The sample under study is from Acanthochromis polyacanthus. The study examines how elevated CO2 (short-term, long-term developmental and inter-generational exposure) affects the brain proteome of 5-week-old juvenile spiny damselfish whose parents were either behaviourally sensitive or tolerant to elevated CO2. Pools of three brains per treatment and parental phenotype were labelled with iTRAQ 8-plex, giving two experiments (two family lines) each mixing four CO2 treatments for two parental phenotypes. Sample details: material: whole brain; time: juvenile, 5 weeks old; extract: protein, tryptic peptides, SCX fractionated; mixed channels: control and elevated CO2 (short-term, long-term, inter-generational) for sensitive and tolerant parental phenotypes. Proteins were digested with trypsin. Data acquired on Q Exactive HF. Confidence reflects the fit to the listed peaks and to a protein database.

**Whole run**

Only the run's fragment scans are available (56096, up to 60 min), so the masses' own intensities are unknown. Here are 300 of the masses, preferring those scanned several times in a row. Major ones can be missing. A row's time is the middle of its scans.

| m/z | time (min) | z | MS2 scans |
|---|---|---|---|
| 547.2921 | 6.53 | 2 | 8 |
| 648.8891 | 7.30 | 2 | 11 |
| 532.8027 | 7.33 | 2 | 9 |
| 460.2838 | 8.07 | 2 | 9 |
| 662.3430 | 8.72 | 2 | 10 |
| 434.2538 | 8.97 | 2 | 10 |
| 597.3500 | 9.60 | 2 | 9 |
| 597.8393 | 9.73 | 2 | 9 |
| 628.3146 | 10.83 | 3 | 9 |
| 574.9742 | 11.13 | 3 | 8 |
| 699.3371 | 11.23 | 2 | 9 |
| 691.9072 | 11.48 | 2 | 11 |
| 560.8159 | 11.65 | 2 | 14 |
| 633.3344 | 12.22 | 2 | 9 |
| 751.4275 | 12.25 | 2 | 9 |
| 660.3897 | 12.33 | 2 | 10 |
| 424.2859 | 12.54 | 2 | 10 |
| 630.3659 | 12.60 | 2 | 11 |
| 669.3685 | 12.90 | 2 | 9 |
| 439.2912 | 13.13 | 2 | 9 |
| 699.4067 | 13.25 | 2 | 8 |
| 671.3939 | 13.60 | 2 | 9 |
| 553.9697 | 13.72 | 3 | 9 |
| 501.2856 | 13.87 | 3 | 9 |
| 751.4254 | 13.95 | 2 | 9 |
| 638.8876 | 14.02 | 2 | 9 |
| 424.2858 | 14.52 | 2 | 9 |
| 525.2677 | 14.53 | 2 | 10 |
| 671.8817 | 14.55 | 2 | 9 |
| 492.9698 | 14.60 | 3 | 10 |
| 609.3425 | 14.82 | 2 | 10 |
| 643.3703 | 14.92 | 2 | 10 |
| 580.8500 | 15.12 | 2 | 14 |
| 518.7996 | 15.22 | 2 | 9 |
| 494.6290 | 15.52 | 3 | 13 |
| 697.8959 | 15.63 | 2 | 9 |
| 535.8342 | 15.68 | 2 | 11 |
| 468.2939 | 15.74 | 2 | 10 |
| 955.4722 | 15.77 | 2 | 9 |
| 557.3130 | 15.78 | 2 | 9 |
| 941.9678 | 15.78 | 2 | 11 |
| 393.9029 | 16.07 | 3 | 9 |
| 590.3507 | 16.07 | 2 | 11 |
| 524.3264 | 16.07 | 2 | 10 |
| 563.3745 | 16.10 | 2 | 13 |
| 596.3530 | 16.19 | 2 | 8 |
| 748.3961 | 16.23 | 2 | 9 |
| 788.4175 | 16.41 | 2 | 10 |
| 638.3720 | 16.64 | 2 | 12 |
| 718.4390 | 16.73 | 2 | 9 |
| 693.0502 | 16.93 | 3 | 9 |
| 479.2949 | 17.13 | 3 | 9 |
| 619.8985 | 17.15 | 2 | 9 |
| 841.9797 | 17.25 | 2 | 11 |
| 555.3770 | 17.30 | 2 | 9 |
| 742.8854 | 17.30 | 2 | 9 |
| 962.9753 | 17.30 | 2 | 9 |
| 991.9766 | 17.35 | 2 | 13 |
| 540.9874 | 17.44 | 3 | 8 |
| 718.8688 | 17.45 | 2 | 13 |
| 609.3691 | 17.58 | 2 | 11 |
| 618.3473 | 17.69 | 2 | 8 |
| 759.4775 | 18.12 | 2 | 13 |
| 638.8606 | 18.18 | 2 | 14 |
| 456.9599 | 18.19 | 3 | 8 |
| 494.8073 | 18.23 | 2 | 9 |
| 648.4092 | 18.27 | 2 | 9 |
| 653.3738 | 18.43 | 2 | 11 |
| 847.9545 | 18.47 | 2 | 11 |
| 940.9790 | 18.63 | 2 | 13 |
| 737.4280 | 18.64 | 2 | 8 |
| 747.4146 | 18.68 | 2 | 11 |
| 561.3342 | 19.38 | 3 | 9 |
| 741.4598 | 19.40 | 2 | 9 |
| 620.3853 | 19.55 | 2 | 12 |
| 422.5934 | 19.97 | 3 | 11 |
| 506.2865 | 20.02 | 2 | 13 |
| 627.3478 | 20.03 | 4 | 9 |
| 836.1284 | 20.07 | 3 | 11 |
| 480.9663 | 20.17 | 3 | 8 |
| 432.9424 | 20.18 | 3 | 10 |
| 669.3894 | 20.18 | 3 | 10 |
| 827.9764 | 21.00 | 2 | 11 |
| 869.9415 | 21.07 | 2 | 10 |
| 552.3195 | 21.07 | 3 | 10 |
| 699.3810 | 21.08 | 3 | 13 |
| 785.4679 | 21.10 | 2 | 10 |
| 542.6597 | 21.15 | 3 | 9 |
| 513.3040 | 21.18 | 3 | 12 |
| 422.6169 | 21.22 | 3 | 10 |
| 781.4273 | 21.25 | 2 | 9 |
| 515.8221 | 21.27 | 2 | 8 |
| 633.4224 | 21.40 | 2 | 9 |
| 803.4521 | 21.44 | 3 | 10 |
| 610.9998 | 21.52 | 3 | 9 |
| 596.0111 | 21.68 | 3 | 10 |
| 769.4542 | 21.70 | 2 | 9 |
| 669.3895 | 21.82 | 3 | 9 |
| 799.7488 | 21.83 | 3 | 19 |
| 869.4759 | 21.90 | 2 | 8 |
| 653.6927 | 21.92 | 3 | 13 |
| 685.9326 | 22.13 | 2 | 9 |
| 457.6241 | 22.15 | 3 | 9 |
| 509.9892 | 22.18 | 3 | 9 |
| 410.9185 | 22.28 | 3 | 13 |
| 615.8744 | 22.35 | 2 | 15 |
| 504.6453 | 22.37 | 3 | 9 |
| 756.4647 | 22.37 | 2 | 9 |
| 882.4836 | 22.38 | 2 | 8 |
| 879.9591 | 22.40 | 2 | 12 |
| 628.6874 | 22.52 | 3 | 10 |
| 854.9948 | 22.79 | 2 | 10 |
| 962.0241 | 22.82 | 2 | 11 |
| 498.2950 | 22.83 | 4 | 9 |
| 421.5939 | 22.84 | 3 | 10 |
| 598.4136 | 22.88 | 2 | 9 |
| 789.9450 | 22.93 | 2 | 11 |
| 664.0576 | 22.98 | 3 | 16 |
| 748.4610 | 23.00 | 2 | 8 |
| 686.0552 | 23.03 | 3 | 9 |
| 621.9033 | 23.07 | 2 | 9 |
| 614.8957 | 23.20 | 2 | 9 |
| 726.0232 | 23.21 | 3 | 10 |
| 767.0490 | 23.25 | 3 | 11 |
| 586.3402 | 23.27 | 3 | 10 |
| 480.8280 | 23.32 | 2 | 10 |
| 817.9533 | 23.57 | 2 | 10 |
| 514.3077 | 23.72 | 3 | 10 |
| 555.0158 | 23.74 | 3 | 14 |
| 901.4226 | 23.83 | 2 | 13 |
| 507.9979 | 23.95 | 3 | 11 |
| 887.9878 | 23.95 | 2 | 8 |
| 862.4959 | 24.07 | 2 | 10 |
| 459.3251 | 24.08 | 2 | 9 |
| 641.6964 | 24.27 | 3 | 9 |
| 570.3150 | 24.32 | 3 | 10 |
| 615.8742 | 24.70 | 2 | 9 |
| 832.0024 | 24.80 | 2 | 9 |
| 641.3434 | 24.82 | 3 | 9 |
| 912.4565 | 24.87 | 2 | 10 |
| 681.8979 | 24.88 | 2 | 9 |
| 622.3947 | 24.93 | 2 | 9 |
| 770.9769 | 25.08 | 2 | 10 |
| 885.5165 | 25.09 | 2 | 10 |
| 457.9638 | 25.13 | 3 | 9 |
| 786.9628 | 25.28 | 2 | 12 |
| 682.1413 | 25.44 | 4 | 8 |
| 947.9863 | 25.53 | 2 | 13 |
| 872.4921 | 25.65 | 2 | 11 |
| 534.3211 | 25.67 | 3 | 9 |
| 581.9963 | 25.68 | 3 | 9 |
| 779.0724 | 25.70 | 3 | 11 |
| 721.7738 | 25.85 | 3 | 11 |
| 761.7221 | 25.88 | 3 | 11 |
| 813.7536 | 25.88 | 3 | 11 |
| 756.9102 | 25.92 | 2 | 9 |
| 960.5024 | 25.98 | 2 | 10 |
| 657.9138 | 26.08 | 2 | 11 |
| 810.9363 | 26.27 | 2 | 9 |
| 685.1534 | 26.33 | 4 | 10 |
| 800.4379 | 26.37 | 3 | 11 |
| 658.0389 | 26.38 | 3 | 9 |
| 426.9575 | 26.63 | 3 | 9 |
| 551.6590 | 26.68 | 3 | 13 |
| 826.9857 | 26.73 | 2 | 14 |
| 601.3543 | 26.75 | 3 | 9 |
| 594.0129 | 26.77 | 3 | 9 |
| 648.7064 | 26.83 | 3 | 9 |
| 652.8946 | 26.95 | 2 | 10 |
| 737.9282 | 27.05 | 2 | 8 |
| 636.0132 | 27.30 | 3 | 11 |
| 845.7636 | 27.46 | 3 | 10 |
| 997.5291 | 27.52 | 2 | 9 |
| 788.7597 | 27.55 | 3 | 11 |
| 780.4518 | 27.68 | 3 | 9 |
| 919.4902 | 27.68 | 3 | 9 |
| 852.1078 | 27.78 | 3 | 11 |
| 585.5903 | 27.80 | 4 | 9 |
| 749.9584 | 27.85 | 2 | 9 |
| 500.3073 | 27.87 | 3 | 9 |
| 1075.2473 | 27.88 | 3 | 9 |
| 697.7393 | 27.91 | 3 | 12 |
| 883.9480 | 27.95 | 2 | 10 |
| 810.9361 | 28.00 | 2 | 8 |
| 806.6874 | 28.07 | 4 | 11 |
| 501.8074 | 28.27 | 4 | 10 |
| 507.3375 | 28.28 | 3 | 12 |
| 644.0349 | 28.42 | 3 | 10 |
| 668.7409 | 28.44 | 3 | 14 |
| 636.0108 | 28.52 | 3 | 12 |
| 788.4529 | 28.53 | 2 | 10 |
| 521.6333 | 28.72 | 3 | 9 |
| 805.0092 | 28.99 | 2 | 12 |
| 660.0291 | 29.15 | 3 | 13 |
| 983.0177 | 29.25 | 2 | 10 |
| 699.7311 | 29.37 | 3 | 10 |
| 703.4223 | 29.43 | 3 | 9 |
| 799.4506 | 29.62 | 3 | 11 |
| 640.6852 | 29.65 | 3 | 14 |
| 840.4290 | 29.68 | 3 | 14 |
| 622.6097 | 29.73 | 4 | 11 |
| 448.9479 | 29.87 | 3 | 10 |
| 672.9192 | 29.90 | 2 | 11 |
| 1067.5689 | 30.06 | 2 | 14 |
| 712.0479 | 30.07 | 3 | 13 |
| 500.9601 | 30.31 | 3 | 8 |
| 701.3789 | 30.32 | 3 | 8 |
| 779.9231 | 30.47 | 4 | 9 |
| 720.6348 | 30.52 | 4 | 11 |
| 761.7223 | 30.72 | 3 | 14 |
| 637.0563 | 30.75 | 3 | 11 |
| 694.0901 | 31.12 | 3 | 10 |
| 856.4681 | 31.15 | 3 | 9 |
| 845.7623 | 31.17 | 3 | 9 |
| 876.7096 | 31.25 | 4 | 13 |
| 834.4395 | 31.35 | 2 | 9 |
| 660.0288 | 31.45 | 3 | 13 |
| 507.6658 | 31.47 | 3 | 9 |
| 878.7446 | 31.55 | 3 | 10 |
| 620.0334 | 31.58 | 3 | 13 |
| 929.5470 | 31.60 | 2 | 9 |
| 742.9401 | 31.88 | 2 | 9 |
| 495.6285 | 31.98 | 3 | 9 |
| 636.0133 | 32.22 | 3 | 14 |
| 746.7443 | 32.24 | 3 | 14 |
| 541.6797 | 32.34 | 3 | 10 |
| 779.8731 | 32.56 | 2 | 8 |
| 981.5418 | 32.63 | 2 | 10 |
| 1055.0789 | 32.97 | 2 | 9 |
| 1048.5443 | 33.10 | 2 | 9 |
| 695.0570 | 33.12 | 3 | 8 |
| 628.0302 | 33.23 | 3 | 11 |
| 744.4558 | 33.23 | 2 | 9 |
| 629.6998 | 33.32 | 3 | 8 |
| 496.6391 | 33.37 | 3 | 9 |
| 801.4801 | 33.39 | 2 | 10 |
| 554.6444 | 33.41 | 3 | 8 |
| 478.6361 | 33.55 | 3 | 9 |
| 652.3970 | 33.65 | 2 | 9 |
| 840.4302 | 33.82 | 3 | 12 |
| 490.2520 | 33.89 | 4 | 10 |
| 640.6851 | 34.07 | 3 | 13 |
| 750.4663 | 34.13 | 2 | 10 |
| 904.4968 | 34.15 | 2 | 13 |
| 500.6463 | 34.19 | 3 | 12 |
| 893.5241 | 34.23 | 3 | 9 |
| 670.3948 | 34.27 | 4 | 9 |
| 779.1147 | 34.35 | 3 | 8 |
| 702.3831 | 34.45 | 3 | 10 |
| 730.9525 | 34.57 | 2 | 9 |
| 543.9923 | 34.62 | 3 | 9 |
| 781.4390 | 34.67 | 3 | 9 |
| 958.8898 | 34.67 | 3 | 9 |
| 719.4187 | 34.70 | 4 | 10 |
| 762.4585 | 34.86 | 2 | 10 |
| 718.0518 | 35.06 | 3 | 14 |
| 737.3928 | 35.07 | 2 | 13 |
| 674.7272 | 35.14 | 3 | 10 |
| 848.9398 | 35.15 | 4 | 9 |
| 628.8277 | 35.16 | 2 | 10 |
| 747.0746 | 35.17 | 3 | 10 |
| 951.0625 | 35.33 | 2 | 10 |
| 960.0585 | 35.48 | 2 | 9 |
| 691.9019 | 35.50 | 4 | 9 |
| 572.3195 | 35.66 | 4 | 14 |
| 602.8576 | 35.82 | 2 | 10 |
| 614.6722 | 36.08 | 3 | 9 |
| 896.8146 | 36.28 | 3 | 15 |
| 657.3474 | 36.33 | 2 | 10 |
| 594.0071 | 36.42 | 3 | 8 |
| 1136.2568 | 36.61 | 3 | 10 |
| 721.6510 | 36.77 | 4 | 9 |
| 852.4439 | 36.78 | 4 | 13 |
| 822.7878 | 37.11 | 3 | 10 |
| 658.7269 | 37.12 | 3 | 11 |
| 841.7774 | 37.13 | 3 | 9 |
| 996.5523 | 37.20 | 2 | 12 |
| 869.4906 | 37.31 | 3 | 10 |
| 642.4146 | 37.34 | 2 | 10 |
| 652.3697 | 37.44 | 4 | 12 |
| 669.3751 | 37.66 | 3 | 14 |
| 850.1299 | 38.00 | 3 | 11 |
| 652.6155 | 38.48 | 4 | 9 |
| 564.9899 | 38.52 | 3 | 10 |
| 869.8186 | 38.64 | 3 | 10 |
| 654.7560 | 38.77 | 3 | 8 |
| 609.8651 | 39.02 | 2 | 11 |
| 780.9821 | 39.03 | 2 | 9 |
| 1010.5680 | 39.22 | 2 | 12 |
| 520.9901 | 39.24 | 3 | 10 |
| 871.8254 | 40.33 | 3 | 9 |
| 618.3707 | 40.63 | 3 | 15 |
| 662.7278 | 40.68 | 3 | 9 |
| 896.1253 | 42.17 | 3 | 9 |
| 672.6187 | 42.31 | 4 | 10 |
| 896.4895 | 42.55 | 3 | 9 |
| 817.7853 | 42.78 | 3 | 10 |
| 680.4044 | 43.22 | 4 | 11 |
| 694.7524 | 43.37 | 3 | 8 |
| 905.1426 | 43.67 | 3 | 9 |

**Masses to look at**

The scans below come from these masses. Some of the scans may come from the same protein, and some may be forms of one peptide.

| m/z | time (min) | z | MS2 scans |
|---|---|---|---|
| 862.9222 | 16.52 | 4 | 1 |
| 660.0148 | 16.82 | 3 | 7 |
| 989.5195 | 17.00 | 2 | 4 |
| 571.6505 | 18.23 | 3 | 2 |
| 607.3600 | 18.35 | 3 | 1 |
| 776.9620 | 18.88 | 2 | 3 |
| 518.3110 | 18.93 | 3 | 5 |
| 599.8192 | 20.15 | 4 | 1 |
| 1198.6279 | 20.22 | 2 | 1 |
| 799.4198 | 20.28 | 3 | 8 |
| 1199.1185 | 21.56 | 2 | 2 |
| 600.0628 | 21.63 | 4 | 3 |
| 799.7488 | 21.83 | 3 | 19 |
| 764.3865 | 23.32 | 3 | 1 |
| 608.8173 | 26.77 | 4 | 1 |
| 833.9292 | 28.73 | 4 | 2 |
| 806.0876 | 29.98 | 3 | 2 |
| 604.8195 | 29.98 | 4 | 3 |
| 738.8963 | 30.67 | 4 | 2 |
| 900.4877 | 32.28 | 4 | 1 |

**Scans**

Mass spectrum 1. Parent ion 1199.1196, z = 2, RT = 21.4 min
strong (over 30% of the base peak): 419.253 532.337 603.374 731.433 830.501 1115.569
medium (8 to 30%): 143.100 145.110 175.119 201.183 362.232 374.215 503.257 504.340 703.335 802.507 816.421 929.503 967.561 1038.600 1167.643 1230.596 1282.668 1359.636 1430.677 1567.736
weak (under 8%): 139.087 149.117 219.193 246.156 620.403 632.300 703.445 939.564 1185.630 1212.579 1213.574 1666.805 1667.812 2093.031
Best candidate: (+304.21)-GGIAQVHAEN(+0.98)GEIIAEEQAR [almost certain]
From: Dihydropyrimidinase like 3 (A0A3Q1GHY4)
Labelled peaks: 175.119 y1, 246.156 y2, 362.232 b1, 374.215 y3, 419.253 b2, 503.257 y4, 504.340 a3, 532.337 b3, 603.374 b4, 632.300 y5, 703.335 y6, 731.433 b5, 802.507 a6, 816.421 y7, 830.501 b6, 929.503 y8, 939.564 a7, 967.561 b7, 1038.600 b8, 1115.569 y10, 1167.643 b9, 1212.579 y11-H2O, 1213.574 y11-NH3, 1230.596 y11, 1282.668 b10, 1359.636 y12, 1430.677 y13, 1567.736 y14, 1666.805 y15, 1667.812 y15 13C

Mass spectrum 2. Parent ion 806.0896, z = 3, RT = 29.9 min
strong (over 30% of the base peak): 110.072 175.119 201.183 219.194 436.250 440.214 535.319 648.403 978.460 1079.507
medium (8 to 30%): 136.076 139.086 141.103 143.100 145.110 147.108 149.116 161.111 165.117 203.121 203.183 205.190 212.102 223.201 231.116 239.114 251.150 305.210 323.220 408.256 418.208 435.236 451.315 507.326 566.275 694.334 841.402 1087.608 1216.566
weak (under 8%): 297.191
Best candidate: (+304.21)-MVIPGGIDIHTHFQMPYR [almost certain]
From: Dihydropyrimidinase like 3 (A0A3Q1GHY4)
Labelled peaks: 110.072 immonium H, 136.076 immonium Y, 175.119 y1, 212.102 int. PGG, 239.114 int. HT, 251.150 int. IH, 305.210 intact tag, 408.256 a1, 418.208 y3-NH3, 435.236 y3, 436.250 b1, 440.214 int. PGGID, 507.326 a2, 535.319 b2, 566.275 y4, 648.403 b3, 694.334 y5, 841.402 y6, 978.460 y7, 1079.507 y8, 1087.608 b8, 1216.566 y9

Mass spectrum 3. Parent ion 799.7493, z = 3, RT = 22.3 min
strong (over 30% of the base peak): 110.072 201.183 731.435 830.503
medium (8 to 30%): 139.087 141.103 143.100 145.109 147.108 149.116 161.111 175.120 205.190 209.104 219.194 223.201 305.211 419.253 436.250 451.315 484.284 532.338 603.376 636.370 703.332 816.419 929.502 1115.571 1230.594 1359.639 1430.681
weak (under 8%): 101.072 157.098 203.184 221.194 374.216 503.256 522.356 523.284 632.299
The same neutral mass as scan 1, in a different charge state. Shared peaks include scan 1's y5, y6, y7, y8, y10, y11, y12 and y13.
Best candidate: (+304.21)-GGIAQVHAEN(+0.98)GEIIAEEQAR [almost certain]
From: Dihydropyrimidinase like 3 (A0A3Q1GHY4)
Labelled peaks: 101.072 immonium Q, 110.072 immonium H, 175.120 y1, 209.104 int. HA, 305.211 intact tag, 374.216 y3, 419.253 b2, 484.284 b7(2+), 503.256 y4, 532.338 b3, 603.376 b4, 632.299 y5, 703.332 y6, 731.435 b5, 816.419 y7, 830.503 b6, 929.502 y8, 1115.571 y10, 1230.594 y11, 1359.639 y12, 1430.681 y13

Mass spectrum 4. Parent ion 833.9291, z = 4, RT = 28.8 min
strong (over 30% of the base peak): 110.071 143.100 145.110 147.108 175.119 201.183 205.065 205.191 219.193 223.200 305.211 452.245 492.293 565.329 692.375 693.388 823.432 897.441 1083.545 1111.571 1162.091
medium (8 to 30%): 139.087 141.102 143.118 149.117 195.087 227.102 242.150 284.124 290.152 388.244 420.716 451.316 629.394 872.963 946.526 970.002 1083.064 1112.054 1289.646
Best candidate: (+304.21)-M(+15.99)LQM(+15.99)GITGPEGHVLSRPEELEAEAVFR [almost certain]
From: Dihydropyrimidinase like 3 (A0A3Q1GHY4)
Labelled peaks: 110.071 immonium H, 175.119 y1, 195.087 int. GH, 205.065 int. M(+15.99)G, 227.102 int. PE, 242.150 int. LQ, 284.124 int. GPE, 305.211 intact tag, 452.245 b1, 492.293 y4, 565.329 b2, 629.394 b3-CH4SO, 692.375 y6, 693.388 b3, 823.432 y14(2+), 872.963 y15(2+), 897.441 b5, 946.526 b6-CH4SO, 970.002 y17(2+), 1083.064 y19(2+), 1111.571 b7, 1162.091 y21(2+), 1289.646 y11

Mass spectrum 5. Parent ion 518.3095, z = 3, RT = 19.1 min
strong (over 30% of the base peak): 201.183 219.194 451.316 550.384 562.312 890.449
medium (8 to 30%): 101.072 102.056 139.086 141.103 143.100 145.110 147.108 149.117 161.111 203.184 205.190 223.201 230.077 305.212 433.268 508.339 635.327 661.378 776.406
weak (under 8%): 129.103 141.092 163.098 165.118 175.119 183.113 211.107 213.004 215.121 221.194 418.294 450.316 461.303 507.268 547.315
Best candidate: (+304.21)-QEVDNLVK(+304.21) [almost certain]
From: Dihydropyrimidinase like 3 (A0A3Q1GHY4)
Labelled peaks: 101.072 immonium Q, 102.056 immonium E, 305.212 intact tag, 433.268 b1, 451.316 y1, 550.384 y2, 562.312 b2, 661.378 b3, 776.406 b4, 890.449 b5

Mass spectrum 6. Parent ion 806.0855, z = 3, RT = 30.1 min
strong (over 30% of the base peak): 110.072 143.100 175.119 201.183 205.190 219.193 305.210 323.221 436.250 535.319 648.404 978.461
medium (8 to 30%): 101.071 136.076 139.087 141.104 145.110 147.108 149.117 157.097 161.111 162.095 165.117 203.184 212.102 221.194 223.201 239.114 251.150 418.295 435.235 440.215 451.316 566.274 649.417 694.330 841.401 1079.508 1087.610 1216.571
The same precursor as scan 2 and at about the same time. Shared peaks include scan 2's y1, y3, y4, y5, y6, y7, y8 and y9.
Best candidate: (+304.21)-MVIPGGIDIHTHFQMPYR [almost certain]
From: Dihydropyrimidinase like 3 (A0A3Q1GHY4)
Labelled peaks: 101.071 immonium Q, 110.072 immonium H, 136.076 immonium Y, 175.119 y1, 212.102 int. PGG, 239.114 int. HT, 251.150 int. IH, 305.210 intact tag, 435.235 y3, 436.250 b1, 440.215 int. PGGID, 535.319 b2, 566.274 y4, 648.404 b3, 694.330 y5, 841.401 y6, 978.461 y7, 1079.508 y8, 1087.610 b8, 1216.571 y9

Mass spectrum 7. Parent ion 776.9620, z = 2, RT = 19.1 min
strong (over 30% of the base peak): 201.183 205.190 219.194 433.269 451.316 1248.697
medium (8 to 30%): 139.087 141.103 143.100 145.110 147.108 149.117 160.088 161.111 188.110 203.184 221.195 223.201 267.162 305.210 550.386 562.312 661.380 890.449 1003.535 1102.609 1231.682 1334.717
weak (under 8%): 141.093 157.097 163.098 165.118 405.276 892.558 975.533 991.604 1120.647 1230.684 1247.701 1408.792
The same neutral mass as scan 5, at another charge and at about the same time. Shared peaks include scan 5's b1, b2, b3, b5, y1 and y2.
Best candidate: (+304.21)-QEVDNLVK(+304.21) [almost certain]
From: Dihydropyrimidinase like 3 (A0A3Q1GHY4)
Labelled peaks: 305.210 intact tag, 405.276 a1, 433.269 b1, 451.316 y1, 550.386 y2, 562.312 b2, 661.380 b3, 890.449 b5, 975.533 a6, 991.604 y6, 1003.535 b6, 1102.609 b7, 1120.647 y7

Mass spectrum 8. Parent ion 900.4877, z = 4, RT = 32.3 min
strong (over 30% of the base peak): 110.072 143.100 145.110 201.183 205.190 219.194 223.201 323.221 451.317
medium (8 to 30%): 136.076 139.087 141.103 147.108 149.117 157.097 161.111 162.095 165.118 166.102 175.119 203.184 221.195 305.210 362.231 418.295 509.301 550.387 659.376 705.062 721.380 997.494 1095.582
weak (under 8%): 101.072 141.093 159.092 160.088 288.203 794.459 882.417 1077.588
Best candidate: unidentified

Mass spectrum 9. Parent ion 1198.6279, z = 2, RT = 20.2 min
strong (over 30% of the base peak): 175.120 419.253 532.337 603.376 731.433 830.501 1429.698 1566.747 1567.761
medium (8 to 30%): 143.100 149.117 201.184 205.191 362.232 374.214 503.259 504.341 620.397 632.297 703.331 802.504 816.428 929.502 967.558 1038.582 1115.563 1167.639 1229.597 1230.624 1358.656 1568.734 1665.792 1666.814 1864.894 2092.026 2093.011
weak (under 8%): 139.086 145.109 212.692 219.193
Against scan 1, the neutral mass is about 0.98 Da lighter. Shared peaks include that scan's y1, y3, y4, y5, y6, y7, y8 and y10. Moved by the same mass: that scan's y11 to 1229.597, y12 to 1358.656, y13 to 1429.698, y14 to 1566.747, y15 to 1665.792.
Best candidate: (+304.21)-GGIAQVHAENGEIIAEEQAR [almost certain]
From: Dihydropyrimidinase like 3 (A0A3Q1GHY4)
Labelled peaks: 175.120 y1, 362.232 b1, 374.214 y3, 419.253 b2, 503.259 y4, 504.341 a3, 532.337 b3, 603.376 b4, 632.297 y5, 703.331 y6, 731.433 b5, 802.504 a6, 816.428 y7, 830.501 b6, 929.502 y8, 967.558 b7, 1038.582 b8, 1115.563 y10, 1167.639 b9, 1229.597 y11, 1358.656 y12, 1429.698 y13, 1566.747 y14, 1567.761 y14 13C, 1665.792 y15, 1864.894 y17

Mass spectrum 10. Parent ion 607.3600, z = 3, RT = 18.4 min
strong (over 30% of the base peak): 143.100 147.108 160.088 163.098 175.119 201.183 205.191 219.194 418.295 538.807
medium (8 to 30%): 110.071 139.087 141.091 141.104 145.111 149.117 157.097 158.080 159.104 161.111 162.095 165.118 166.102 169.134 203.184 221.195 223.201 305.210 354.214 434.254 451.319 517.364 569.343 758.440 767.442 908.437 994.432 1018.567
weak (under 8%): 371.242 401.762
Best candidate: (+304.21)-LVERPGPPTPTPVR [almost certain]
From: Cyclin-dependent kinase-like 5 (A0A3Q1EZ43)
Labelled peaks: 175.119 y1, 305.210 intact tag, 354.214 y3-NH3, 371.242 y3, 401.762 b4(2+), 418.295 b1, 517.364 b2, 569.343 y5, 767.442 y7, 1018.567 y10

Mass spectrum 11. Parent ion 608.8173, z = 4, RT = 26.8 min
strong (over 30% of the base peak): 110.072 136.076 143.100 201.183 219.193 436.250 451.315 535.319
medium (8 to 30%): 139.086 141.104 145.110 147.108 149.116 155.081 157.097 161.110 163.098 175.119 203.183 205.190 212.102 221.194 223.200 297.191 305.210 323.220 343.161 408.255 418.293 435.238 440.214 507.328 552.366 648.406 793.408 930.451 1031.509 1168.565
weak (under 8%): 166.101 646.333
Relative to scan 2, the neutral mass is about 15.99 Da heavier. Recurring here: scan 2's b1, b2, b3, y1 and y3.
Best candidate: (+304.21)-MVIPGGIDIHTHFQM(+15.99)PYR [highly likely]
From: Dihydropyrimidinase like 3 (A0A3Q1GHY4)
Labelled peaks: 110.072 immonium H, 136.076 immonium Y, 175.119 y1, 212.102 int. PGG, 305.210 intact tag, 343.161 int. GGID, 408.255 a1, 435.238 y3, 436.250 b1, 440.214 int. PGGID, 507.328 a2, 535.319 b2, 646.333 y5-CH4SO, 648.406 b3, 930.451 y7-CH4SO, 1031.509 y8-CH4SO, 1168.565 y9-CH4SO

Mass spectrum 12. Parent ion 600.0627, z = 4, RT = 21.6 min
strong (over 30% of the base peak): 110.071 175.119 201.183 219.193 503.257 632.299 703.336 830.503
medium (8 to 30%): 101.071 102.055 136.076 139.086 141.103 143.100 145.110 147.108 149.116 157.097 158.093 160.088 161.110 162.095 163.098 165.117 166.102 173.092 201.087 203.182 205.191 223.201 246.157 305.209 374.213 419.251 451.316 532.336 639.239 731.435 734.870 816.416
Same neutral mass as scan 1, at another charge and at about the same time. Recurring here: scan 1's b6, y1, y2, y3, y4, y5, y6 and y7.
Best candidate: (+304.21)-GGIAQVHAEN(+0.98)GEIIAEEQAR [highly likely]
From: Dihydropyrimidinase like 3 (A0A3Q1GHY4)
Labelled peaks: 101.071 immonium Q, 102.055 immonium E, 110.071 immonium H, 158.093 y1-NH3, 173.092 int. AE-CO, 175.119 y1, 201.087 int. AE, 246.157 y2, 374.213 y3, 419.251 b2, 503.257 y4, 532.336 b3, 632.299 y5, 703.336 y6, 731.435 b5, 734.870 b12(2+), 816.416 y7, 830.503 b6

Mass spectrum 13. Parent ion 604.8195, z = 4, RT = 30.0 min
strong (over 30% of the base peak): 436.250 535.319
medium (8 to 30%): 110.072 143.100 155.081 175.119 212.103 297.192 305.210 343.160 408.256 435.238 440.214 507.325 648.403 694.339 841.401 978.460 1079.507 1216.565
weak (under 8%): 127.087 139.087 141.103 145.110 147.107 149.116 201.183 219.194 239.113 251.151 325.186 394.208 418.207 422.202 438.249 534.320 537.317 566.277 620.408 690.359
Same neutral mass as scan 2, in a different charge state and at about the same time. The peaks in common include scan 2's y1, y3, y4, y5, y6, y7, y8 and y9.
Best candidate: (+304.21)-MVIPGGIDIHTHFQMPYR [almost certain]
From: Dihydropyrimidinase like 3 (A0A3Q1GHY4)
Labelled peaks: 110.072 immonium H, 127.087 int. PG-CO, 155.081 int. PG, 175.119 y1, 212.103 int. PGG, 239.113 int. HT, 251.151 int. IH, 305.210 intact tag, 325.186 int. IPGG, 343.160 int. GGID, 408.256 a1, 418.207 y3-NH3, 435.238 y3, 436.250 b1, 440.214 int. PGGID, 507.325 a2, 535.319 b2, 566.277 y4, 620.408 a3, 648.403 b3, 694.339 y5, 841.401 y6, 978.460 y7, 1079.507 y8, 1216.565 y9

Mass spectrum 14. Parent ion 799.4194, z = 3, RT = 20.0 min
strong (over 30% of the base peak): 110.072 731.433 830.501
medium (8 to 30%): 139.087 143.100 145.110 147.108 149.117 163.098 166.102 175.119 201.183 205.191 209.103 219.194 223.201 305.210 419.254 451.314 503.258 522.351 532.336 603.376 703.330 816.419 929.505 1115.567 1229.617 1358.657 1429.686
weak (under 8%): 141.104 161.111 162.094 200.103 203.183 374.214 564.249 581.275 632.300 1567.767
Same neutral mass as scan 9, at another charge and at about the same time. Shared peaks include scan 9's y5, y6, y7, y8, y10, y11, y12 and y13.
Best candidate: (+304.21)-GGIAQVHAENGEIIAEEQAR [almost certain]
From: Dihydropyrimidinase like 3 (A0A3Q1GHY4)
Labelled peaks: 110.072 immonium H, 175.119 y1, 200.103 int. AQ, 209.103 int. HA, 305.210 intact tag, 374.214 y3, 419.254 b2, 503.258 y4, 532.336 b3, 603.376 b4, 632.300 y5, 703.330 y6, 731.433 b5, 816.419 y7, 830.501 b6, 929.505 y8, 1115.567 y10, 1229.617 y11, 1358.657 y12, 1429.686 y13

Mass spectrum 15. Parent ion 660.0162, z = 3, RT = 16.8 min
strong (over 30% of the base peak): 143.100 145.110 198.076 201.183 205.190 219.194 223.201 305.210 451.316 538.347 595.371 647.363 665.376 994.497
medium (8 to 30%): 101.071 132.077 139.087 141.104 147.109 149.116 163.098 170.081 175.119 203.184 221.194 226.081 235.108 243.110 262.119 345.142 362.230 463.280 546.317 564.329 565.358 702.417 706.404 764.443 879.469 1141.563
Best candidate: (+304.21)-GTTTVDDFNQGSK(+304.21) [almost certain]
From: Dihydropyrimidinase like 3 (A0A3Q1GHY4)
Labelled peaks: 101.071 immonium Q, 305.210 intact tag, 362.230 b1, 451.316 y1, 463.280 b2, 538.347 y2, 546.317 b3-H2O, 564.329 b3, 595.371 y3, 647.363 b4-H2O, 665.376 b4, 706.404 y4-NH3, 764.443 b5, 879.469 b6, 994.497 b7, 1141.563 b8

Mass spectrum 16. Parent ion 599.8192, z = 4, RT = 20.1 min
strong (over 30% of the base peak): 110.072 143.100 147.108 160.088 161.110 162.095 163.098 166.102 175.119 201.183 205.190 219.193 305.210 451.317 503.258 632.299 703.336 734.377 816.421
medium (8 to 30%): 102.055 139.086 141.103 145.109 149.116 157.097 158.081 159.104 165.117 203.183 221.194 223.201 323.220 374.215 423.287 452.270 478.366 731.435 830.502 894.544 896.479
Same neutral mass as scan 9, in a different charge state and at about the same time. Shared peaks include scan 9's b5, b6, y1, y3, y4, y5, y6 and y7.
Best candidate: (+304.21)-GGIAQVHAENGEIIAEEQAR [highly likely]
From: Dihydropyrimidinase like 3 (A0A3Q1GHY4)
Labelled peaks: 102.055 immonium E, 110.072 immonium H, 175.119 y1, 305.210 intact tag, 374.215 y3, 503.258 y4, 632.299 y5, 703.336 y6, 731.435 b5, 734.377 b12(2+), 816.421 y7, 830.502 b6

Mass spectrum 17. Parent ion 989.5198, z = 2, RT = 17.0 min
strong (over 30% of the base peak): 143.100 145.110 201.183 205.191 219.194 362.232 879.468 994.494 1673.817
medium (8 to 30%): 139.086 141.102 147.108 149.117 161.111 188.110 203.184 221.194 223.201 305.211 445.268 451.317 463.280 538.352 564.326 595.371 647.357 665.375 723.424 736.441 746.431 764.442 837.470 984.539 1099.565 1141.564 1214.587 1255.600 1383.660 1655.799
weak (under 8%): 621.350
The same neutral mass as scan 15, in a different charge state and at about the same time. Recurring here: scan 15's b4, b5, b6, b7, b8, y1, y2 and y3.
Best candidate: (+304.21)-GTTTVDDFNQGSK(+304.21) [almost certain]
From: Dihydropyrimidinase like 3 (A0A3Q1GHY4)
Labelled peaks: 305.211 intact tag, 362.232 b1, 445.268 b2-H2O, 451.317 y1, 463.280 b2, 538.352 y2, 564.326 b3, 595.371 y3, 647.357 b4-H2O, 665.375 b4, 723.424 y4, 746.431 b5-H2O, 764.442 b5, 837.470 y5, 879.468 b6, 984.539 y6, 994.494 b7, 1099.565 y7, 1141.564 b8, 1214.587 y8, 1255.600 b9, 1383.660 b10

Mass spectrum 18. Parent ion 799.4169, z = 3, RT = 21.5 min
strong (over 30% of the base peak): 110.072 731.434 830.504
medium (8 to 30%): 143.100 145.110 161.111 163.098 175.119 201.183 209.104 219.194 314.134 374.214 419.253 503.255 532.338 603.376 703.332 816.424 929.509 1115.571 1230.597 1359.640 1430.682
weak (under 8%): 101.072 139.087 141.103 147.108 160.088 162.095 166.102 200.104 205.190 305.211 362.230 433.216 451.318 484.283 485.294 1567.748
The same precursor as scan 14. Recurring here: that scan's b6, y1, y3, y4, y6, y7, y8 and y10.
Best candidate: (+304.21)-GGIAQVHAENGEIIAEEQAR [almost certain]
From: Dihydropyrimidinase like 3 (A0A3Q1GHY4)
Labelled peaks: 101.072 immonium Q, 110.072 immonium H, 175.119 y1, 200.104 int. AQ, 209.104 int. HA, 305.211 intact tag, 362.230 b1, 374.214 y3, 419.253 b2, 484.283 b7(2+), 503.255 y4, 532.338 b3, 603.376 b4, 703.332 y6, 731.434 b5, 816.424 y7, 830.504 b6, 929.509 y8, 1115.571 y10

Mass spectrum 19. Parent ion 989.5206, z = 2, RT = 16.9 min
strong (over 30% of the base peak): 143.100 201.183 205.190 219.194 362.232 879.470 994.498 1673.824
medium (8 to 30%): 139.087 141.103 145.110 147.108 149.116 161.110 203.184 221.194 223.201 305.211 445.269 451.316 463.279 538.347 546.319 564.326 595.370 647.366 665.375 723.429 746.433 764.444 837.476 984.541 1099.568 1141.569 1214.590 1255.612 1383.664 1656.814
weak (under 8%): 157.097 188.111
The same neutral mass as scan 15, in a different charge state and at about the same time. Shared peaks include that scan's b4, b5, b6, b7, b8, y1, y2 and y3.
Best candidate: (+304.21)-GTTTVDDFNQGSK(+304.21) [almost certain]
From: Dihydropyrimidinase like 3 (A0A3Q1GHY4)
Labelled peaks: 305.211 intact tag, 362.232 b1, 445.269 b2-H2O, 451.316 y1, 463.279 b2, 538.347 y2, 546.319 b3-H2O, 564.326 b3, 595.370 y3, 647.366 b4-H2O, 665.375 b4, 723.429 y4, 746.433 b5-H2O, 764.444 b5, 837.476 y5, 879.470 b6, 984.541 y6, 994.498 b7, 1099.568 y7, 1141.569 b8, 1214.590 y8, 1255.612 b9, 1383.664 b10

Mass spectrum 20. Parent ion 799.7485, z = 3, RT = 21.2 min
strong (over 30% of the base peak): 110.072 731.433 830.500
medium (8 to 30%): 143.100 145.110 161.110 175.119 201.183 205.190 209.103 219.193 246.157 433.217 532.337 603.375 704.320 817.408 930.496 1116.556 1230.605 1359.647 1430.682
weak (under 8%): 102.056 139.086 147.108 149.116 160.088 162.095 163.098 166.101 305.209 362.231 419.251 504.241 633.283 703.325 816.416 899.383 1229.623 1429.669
Same neutral mass as scan 1, in a different charge state and at about the same time. A modification may sit on another residue here, which would move the fragments between the two sites. The peaks in common include scan 1's b4, b5, b6, y1, y2, y11, y12 and y13.
Best candidate: (+304.21)-GGIAQVHAENGEIIAEEQ(+0.98)AR [almost certain]
From: Dihydropyrimidinase like 3 (A0A3Q1GHY4)
Labelled peaks: 102.056 immonium E, 110.072 immonium H, 175.119 y1, 209.103 int. HA, 246.157 y2, 362.231 b1, 419.251 b2, 504.241 y4, 532.337 b3, 603.375 b4, 633.283 y5, 704.320 y6, 731.433 b5, 817.408 y7, 830.500 b6, 930.496 y8, 1116.556 y10, 1230.605 y11, 1359.647 y12, 1430.682 y13

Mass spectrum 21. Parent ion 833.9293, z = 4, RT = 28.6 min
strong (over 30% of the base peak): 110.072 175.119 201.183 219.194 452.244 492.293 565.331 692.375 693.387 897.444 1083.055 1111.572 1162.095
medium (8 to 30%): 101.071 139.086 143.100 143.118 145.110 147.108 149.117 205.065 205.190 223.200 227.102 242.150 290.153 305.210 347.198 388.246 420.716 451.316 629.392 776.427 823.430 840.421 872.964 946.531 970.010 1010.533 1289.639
The same precursor as scan 4 and at about the same time. The peaks in common include scan 4's y4, y6, y11, y14(2+), y15(2+), y17(2+), y19(2+) and y21(2+).
Best candidate: (+304.21)-M(+15.99)LQM(+15.99)GITGPEGHVLSRPEELEAEAVFR [almost certain]
From: Dihydropyrimidinase like 3 (A0A3Q1GHY4)
Labelled peaks: 101.071 immonium Q, 110.072 immonium H, 175.119 y1, 205.065 int. M(+15.99)G, 227.102 int. PE, 242.150 int. LQ, 305.210 intact tag, 452.244 b1, 492.293 y4, 565.331 b2, 629.392 b3-CH4SO, 692.375 y6, 693.387 b3, 776.427 b4-CH4SO, 823.430 y14(2+), 840.421 b4, 872.964 y15(2+), 897.444 b5, 946.531 b6-CH4SO, 970.010 y17(2+), 1010.533 b6, 1083.055 y19(2+), 1111.572 b7, 1162.095 y21(2+), 1289.639 y11

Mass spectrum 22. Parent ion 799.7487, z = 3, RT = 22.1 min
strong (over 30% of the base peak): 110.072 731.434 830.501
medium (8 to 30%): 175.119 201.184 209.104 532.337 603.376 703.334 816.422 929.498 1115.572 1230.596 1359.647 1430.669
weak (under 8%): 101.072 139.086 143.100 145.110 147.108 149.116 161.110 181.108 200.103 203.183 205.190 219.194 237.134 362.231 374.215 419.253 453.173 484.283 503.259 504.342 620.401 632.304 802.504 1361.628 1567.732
Same neutral mass as scan 1, in a different charge state. Recurring here: that scan's y6, y7, y8, y10, y11, y12, y13 and y14.
Best candidate: (+304.21)-GGIAQVHAEN(+0.98)GEIIAEEQAR [almost certain]
From: Dihydropyrimidinase like 3 (A0A3Q1GHY4)
Labelled peaks: 101.072 immonium Q, 110.072 immonium H, 175.119 y1, 181.108 int. HA-CO, 200.103 int. AQ, 209.104 int. HA, 237.134 int. VH, 362.231 b1, 374.215 y3, 419.253 b2, 453.173 int. HAEN(+0.98), 484.283 b7(2+), 503.259 y4, 504.342 a3, 532.337 b3, 603.376 b4, 632.304 y5, 703.334 y6, 731.434 b5, 802.504 a6, 816.422 y7, 830.501 b6, 929.498 y8, 1115.572 y10, 1230.596 y11, 1359.647 y12, 1430.669 y13, 1567.732 y14

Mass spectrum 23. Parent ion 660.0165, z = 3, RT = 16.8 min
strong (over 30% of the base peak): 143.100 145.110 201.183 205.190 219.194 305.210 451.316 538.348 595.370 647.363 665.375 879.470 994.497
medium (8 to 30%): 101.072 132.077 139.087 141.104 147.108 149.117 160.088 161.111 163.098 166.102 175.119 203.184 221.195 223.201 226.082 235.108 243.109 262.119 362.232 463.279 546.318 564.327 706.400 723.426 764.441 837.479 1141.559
Same precursor as scan 15 and at about the same time. Shared peaks include that scan's b4, b5, b6, b7, b8, y1, y2 and y3.
Best candidate: (+304.21)-GTTTVDDFNQGSK(+304.21) [almost certain]
From: Dihydropyrimidinase like 3 (A0A3Q1GHY4)
Labelled peaks: 101.072 immonium Q, 243.109 int. NQ, 262.119 int. FN, 305.210 intact tag, 362.232 b1, 451.316 y1, 463.279 b2, 538.348 y2, 546.318 b3-H2O, 564.327 b3, 595.370 y3, 647.363 b4-H2O, 665.375 b4, 706.400 y4-NH3, 723.426 y4, 764.441 b5, 879.470 b6, 994.497 b7, 1141.559 b8

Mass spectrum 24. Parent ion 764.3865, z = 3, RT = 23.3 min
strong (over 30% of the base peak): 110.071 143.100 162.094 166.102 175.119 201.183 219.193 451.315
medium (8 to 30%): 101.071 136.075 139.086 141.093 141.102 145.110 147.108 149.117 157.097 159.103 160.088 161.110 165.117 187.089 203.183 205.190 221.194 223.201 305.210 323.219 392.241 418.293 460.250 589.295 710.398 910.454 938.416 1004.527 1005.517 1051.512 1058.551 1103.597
Best candidate: (+304.21)-SVGNLNDVHLYADEPTSR [highly likely]
From: Cyclin-dependent kinase-like 5 (A0A3Q1EZ43)
Labelled peaks: 110.071 immonium H, 136.075 immonium Y, 175.119 y1, 305.210 intact tag, 392.241 b1, 460.250 y4, 589.295 y5, 938.416 y8, 1004.527 b7, 1051.512 y9, 1103.597 b8

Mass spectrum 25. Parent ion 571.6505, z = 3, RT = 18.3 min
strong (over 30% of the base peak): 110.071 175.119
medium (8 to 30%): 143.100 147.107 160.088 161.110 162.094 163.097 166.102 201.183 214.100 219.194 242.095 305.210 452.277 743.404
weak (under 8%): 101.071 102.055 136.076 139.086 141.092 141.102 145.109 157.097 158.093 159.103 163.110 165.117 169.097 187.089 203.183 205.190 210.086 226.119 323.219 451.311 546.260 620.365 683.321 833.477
Best candidate: (+304.21)-FPAVNHPQTLER [highly likely]
From: Cyclin-dependent kinase-like 5 (A0A3Q1EZ43)
Labelled peaks: 101.071 immonium Q, 102.055 immonium E, 110.071 immonium H, 141.102 int. PA-CO, 158.093 y1-NH3, 169.097 int. PA, 175.119 y1, 226.119 int. PQ, 305.210 intact tag, 452.277 b1, 620.365 b3, 743.404 y6, 833.477 b5

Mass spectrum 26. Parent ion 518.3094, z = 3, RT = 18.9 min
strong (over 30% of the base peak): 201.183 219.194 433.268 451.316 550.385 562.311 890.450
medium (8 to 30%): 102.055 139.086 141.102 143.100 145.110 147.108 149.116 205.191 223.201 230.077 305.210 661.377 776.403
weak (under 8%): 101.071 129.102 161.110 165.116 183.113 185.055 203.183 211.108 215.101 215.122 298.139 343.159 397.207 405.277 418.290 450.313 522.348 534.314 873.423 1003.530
Same precursor as scan 5 and at about the same time. Shared peaks include scan 5's b1, b2, b3, b4, b5, y1 and y2.
Best candidate: (+304.21)-QEVDNLVK(+304.21) [almost certain]
From: Dihydropyrimidinase like 3 (A0A3Q1GHY4)
Labelled peaks: 101.071 immonium Q, 102.055 immonium E, 215.101 int. VD, 230.077 int. DN, 305.210 intact tag, 343.159 int. DNL, 405.277 a1, 433.268 b1, 451.316 y1, 534.314 a2, 550.385 y2, 562.311 b2, 661.377 b3, 776.403 b4, 873.423 b5-NH3, 890.450 b5, 1003.530 b6

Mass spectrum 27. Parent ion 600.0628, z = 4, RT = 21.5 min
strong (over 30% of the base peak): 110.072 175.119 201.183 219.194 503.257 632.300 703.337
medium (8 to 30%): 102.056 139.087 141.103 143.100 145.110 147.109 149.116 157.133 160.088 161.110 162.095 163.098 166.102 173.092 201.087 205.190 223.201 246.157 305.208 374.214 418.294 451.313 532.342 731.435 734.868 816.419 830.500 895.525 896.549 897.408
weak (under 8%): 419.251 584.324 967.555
The same precursor as scan 12 and at about the same time. Shared peaks include scan 12's b12(2+), y1, y2, y3, y4, y5, y6 and y7.
Best candidate: (+304.21)-GGIAQVHAEN(+0.98)GEIIAEEQAR [highly likely]
From: Dihydropyrimidinase like 3 (A0A3Q1GHY4)
Labelled peaks: 102.056 immonium E, 110.072 immonium H, 173.092 int. AE-CO, 175.119 y1, 201.087 int. AE, 246.157 y2, 374.214 y3, 419.251 b2, 503.257 y4, 532.342 b3, 584.324 b9(2+), 632.300 y5, 703.337 y6, 731.435 b5, 734.868 b12(2+), 816.419 y7, 830.500 b6, 967.555 b7

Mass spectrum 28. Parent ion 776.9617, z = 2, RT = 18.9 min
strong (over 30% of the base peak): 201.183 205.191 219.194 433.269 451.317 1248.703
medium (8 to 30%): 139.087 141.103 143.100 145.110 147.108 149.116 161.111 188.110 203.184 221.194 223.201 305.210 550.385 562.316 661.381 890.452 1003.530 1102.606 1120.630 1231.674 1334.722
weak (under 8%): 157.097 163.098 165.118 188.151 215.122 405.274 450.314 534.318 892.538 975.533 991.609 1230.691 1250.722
Same precursor as scan 7 and at about the same time. The peaks in common include that scan's b3, b5, b6, b7, y1, y2, y6 and y7.
Best candidate: (+304.21)-QEVDNLVK(+304.21) [almost certain]
From: Dihydropyrimidinase like 3 (A0A3Q1GHY4)
Labelled peaks: 305.210 intact tag, 405.274 a1, 433.269 b1, 451.317 y1, 534.318 a2, 550.385 y2, 562.316 b2, 661.381 b3, 890.452 b5, 892.538 y5, 975.533 a6, 991.609 y6, 1003.530 b6, 1102.606 b7, 1120.630 y7

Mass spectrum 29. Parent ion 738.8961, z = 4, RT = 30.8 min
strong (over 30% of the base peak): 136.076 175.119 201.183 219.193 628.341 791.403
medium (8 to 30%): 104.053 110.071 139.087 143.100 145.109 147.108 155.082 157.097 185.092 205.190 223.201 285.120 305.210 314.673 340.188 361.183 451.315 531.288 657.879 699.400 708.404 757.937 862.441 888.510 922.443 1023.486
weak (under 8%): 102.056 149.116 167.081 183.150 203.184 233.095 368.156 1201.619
Best candidate: not identified

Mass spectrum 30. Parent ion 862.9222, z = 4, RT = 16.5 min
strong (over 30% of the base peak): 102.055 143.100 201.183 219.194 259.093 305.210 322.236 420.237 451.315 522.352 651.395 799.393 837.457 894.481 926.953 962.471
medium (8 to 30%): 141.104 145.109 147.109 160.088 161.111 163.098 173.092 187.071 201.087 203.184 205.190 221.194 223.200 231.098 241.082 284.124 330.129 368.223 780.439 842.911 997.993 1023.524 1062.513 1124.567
Best candidate: none found
A peptide near this m/z would explain some peaks: (+304.21)-DGEEEK(+304.21)EGDSPAAAEEATEGGEEAK(+304.21), charge 4, m/z 862.67; its peaks: 451.315 y1, 522.352 y2, 651.395 y3, 780.439 y4, 837.457 y5, 894.481 y6, 1023.524 y7, 1124.567 y8

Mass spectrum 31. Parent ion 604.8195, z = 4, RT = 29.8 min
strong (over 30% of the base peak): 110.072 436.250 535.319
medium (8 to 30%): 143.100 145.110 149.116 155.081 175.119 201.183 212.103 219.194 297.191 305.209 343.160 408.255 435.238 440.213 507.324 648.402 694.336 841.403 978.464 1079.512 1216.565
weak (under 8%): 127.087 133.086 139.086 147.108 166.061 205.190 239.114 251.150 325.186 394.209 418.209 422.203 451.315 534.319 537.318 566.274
The same precursor as scan 13 and at about the same time. Shared peaks include that scan's y1, y3, y4, y5, y6, y7, y8 and y9.
Best candidate: (+304.21)-MVIPGGIDIHTHFQMPYR [almost certain]
From: Dihydropyrimidinase like 3 (A0A3Q1GHY4)
Labelled peaks: 110.072 immonium H, 127.087 int. PG-CO, 155.081 int. PG, 175.119 y1, 212.103 int. PGG, 239.114 int. HT, 251.150 int. IH, 305.209 intact tag, 325.186 int. IPGG, 343.160 int. GGID, 408.255 a1, 418.209 y3-NH3, 435.238 y3, 436.250 b1, 440.213 int. PGGID, 507.324 a2, 535.319 b2, 566.274 y4, 648.402 b3, 694.336 y5, 841.403 y6, 978.464 y7, 1079.512 y8, 1216.565 y9

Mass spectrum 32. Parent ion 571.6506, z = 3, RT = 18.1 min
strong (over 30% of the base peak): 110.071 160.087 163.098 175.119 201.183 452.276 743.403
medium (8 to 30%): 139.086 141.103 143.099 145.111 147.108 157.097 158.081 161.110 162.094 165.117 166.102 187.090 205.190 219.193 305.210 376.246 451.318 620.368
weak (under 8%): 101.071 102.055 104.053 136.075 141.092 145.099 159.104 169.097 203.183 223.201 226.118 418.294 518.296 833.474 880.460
Same precursor as scan 25 and at about the same time. Shared peaks include that scan's b1, b3, b5, y1 and y6.
Best candidate: (+304.21)-FPAVNHPQTLER [almost certain]
From: Cyclin-dependent kinase-like 5 (A0A3Q1EZ43)
Labelled peaks: 101.071 immonium Q, 102.055 immonium E, 110.071 immonium H, 175.119 y1, 305.210 intact tag, 452.276 b1, 518.296 y4, 620.368 b3, 743.403 y6, 833.474 b5, 880.460 y7

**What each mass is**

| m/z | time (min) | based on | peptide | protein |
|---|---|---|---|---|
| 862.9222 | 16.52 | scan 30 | not assigned | - |
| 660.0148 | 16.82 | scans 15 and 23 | (+304.21)-GTTTVDDFNQGSK(+304.21) | Dihydropyrimidinase like 3 (A0A3Q1GHY4) |
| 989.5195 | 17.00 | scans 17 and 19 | (+304.21)-GTTTVDDFNQGSK(+304.21) | Dihydropyrimidinase like 3 (A0A3Q1GHY4) |
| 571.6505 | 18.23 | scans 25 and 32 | (+304.21)-FPAVNHPQTLER | Cyclin-dependent kinase-like 5 (A0A3Q1EZ43) |
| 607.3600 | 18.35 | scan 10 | (+304.21)-LVERPGPPTPTPVR | Cyclin-dependent kinase-like 5 (A0A3Q1EZ43) |
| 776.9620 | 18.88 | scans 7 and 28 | (+304.21)-QEVDNLVK(+304.21) | Dihydropyrimidinase like 3 (A0A3Q1GHY4) |
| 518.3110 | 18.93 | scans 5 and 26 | (+304.21)-QEVDNLVK(+304.21) | Dihydropyrimidinase like 3 (A0A3Q1GHY4) |
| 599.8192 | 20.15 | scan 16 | (+304.21)-GGIAQVHAENGEIIAEEQAR | Dihydropyrimidinase like 3 (A0A3Q1GHY4) |
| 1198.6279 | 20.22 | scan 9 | (+304.21)-GGIAQVHAENGEIIAEEQAR | Dihydropyrimidinase like 3 (A0A3Q1GHY4) |
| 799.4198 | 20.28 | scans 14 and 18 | (+304.21)-GGIAQVHAENGEIIAEEQAR | Dihydropyrimidinase like 3 (A0A3Q1GHY4) |
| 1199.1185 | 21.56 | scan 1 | (+304.21)-GGIAQVHAEN(+0.98)GEIIAEEQAR | Dihydropyrimidinase like 3 (A0A3Q1GHY4) |
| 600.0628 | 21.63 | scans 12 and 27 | (+304.21)-GGIAQVHAEN(+0.98)GEIIAEEQAR | Dihydropyrimidinase like 3 (A0A3Q1GHY4) |
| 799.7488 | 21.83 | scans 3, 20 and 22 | (+304.21)-GGIAQVHAEN(+0.98)GEIIAEEQAR | Dihydropyrimidinase like 3 (A0A3Q1GHY4) |
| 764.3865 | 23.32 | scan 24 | (+304.21)-SVGNLNDVHLYADEPTSR | Cyclin-dependent kinase-like 5 (A0A3Q1EZ43) |
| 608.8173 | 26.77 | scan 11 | (+304.21)-MVIPGGIDIHTHFQM(+15.99)PYR | Dihydropyrimidinase like 3 (A0A3Q1GHY4) |
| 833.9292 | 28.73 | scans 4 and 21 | (+304.21)-M(+15.99)LQM(+15.99)GITGPEGHVLSRPEELEAEAVFR | Dihydropyrimidinase like 3 (A0A3Q1GHY4) |
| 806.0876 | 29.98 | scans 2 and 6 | (+304.21)-MVIPGGIDIHTHFQMPYR | Dihydropyrimidinase like 3 (A0A3Q1GHY4) |
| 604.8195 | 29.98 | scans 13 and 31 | (+304.21)-MVIPGGIDIHTHFQMPYR | Dihydropyrimidinase like 3 (A0A3Q1GHY4) |
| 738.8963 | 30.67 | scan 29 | not assigned | - |
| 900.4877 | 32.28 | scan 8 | not assigned | - |

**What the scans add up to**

- Scans 1, 2, 3, 4, 5, 6, 7, 9, 11, 12, 13, 14, 15, 16, 17, 18, 19, 20, 21, 22, 23, 26, 27, 28 and 31: 5 peptides of Dihydropyrimidinase like 3 (A0A3Q1GHY4). These scans cover residues 64-94, 150-157 and 192-238 of its 575 residues.
- Scans 10, 24, 25 and 32: 3 peptides of Cyclin-dependent kinase-like 5 (A0A3Q1EZ43). These scans cover residues 249-260, 302-315 and 497-514 of its 1038 residues.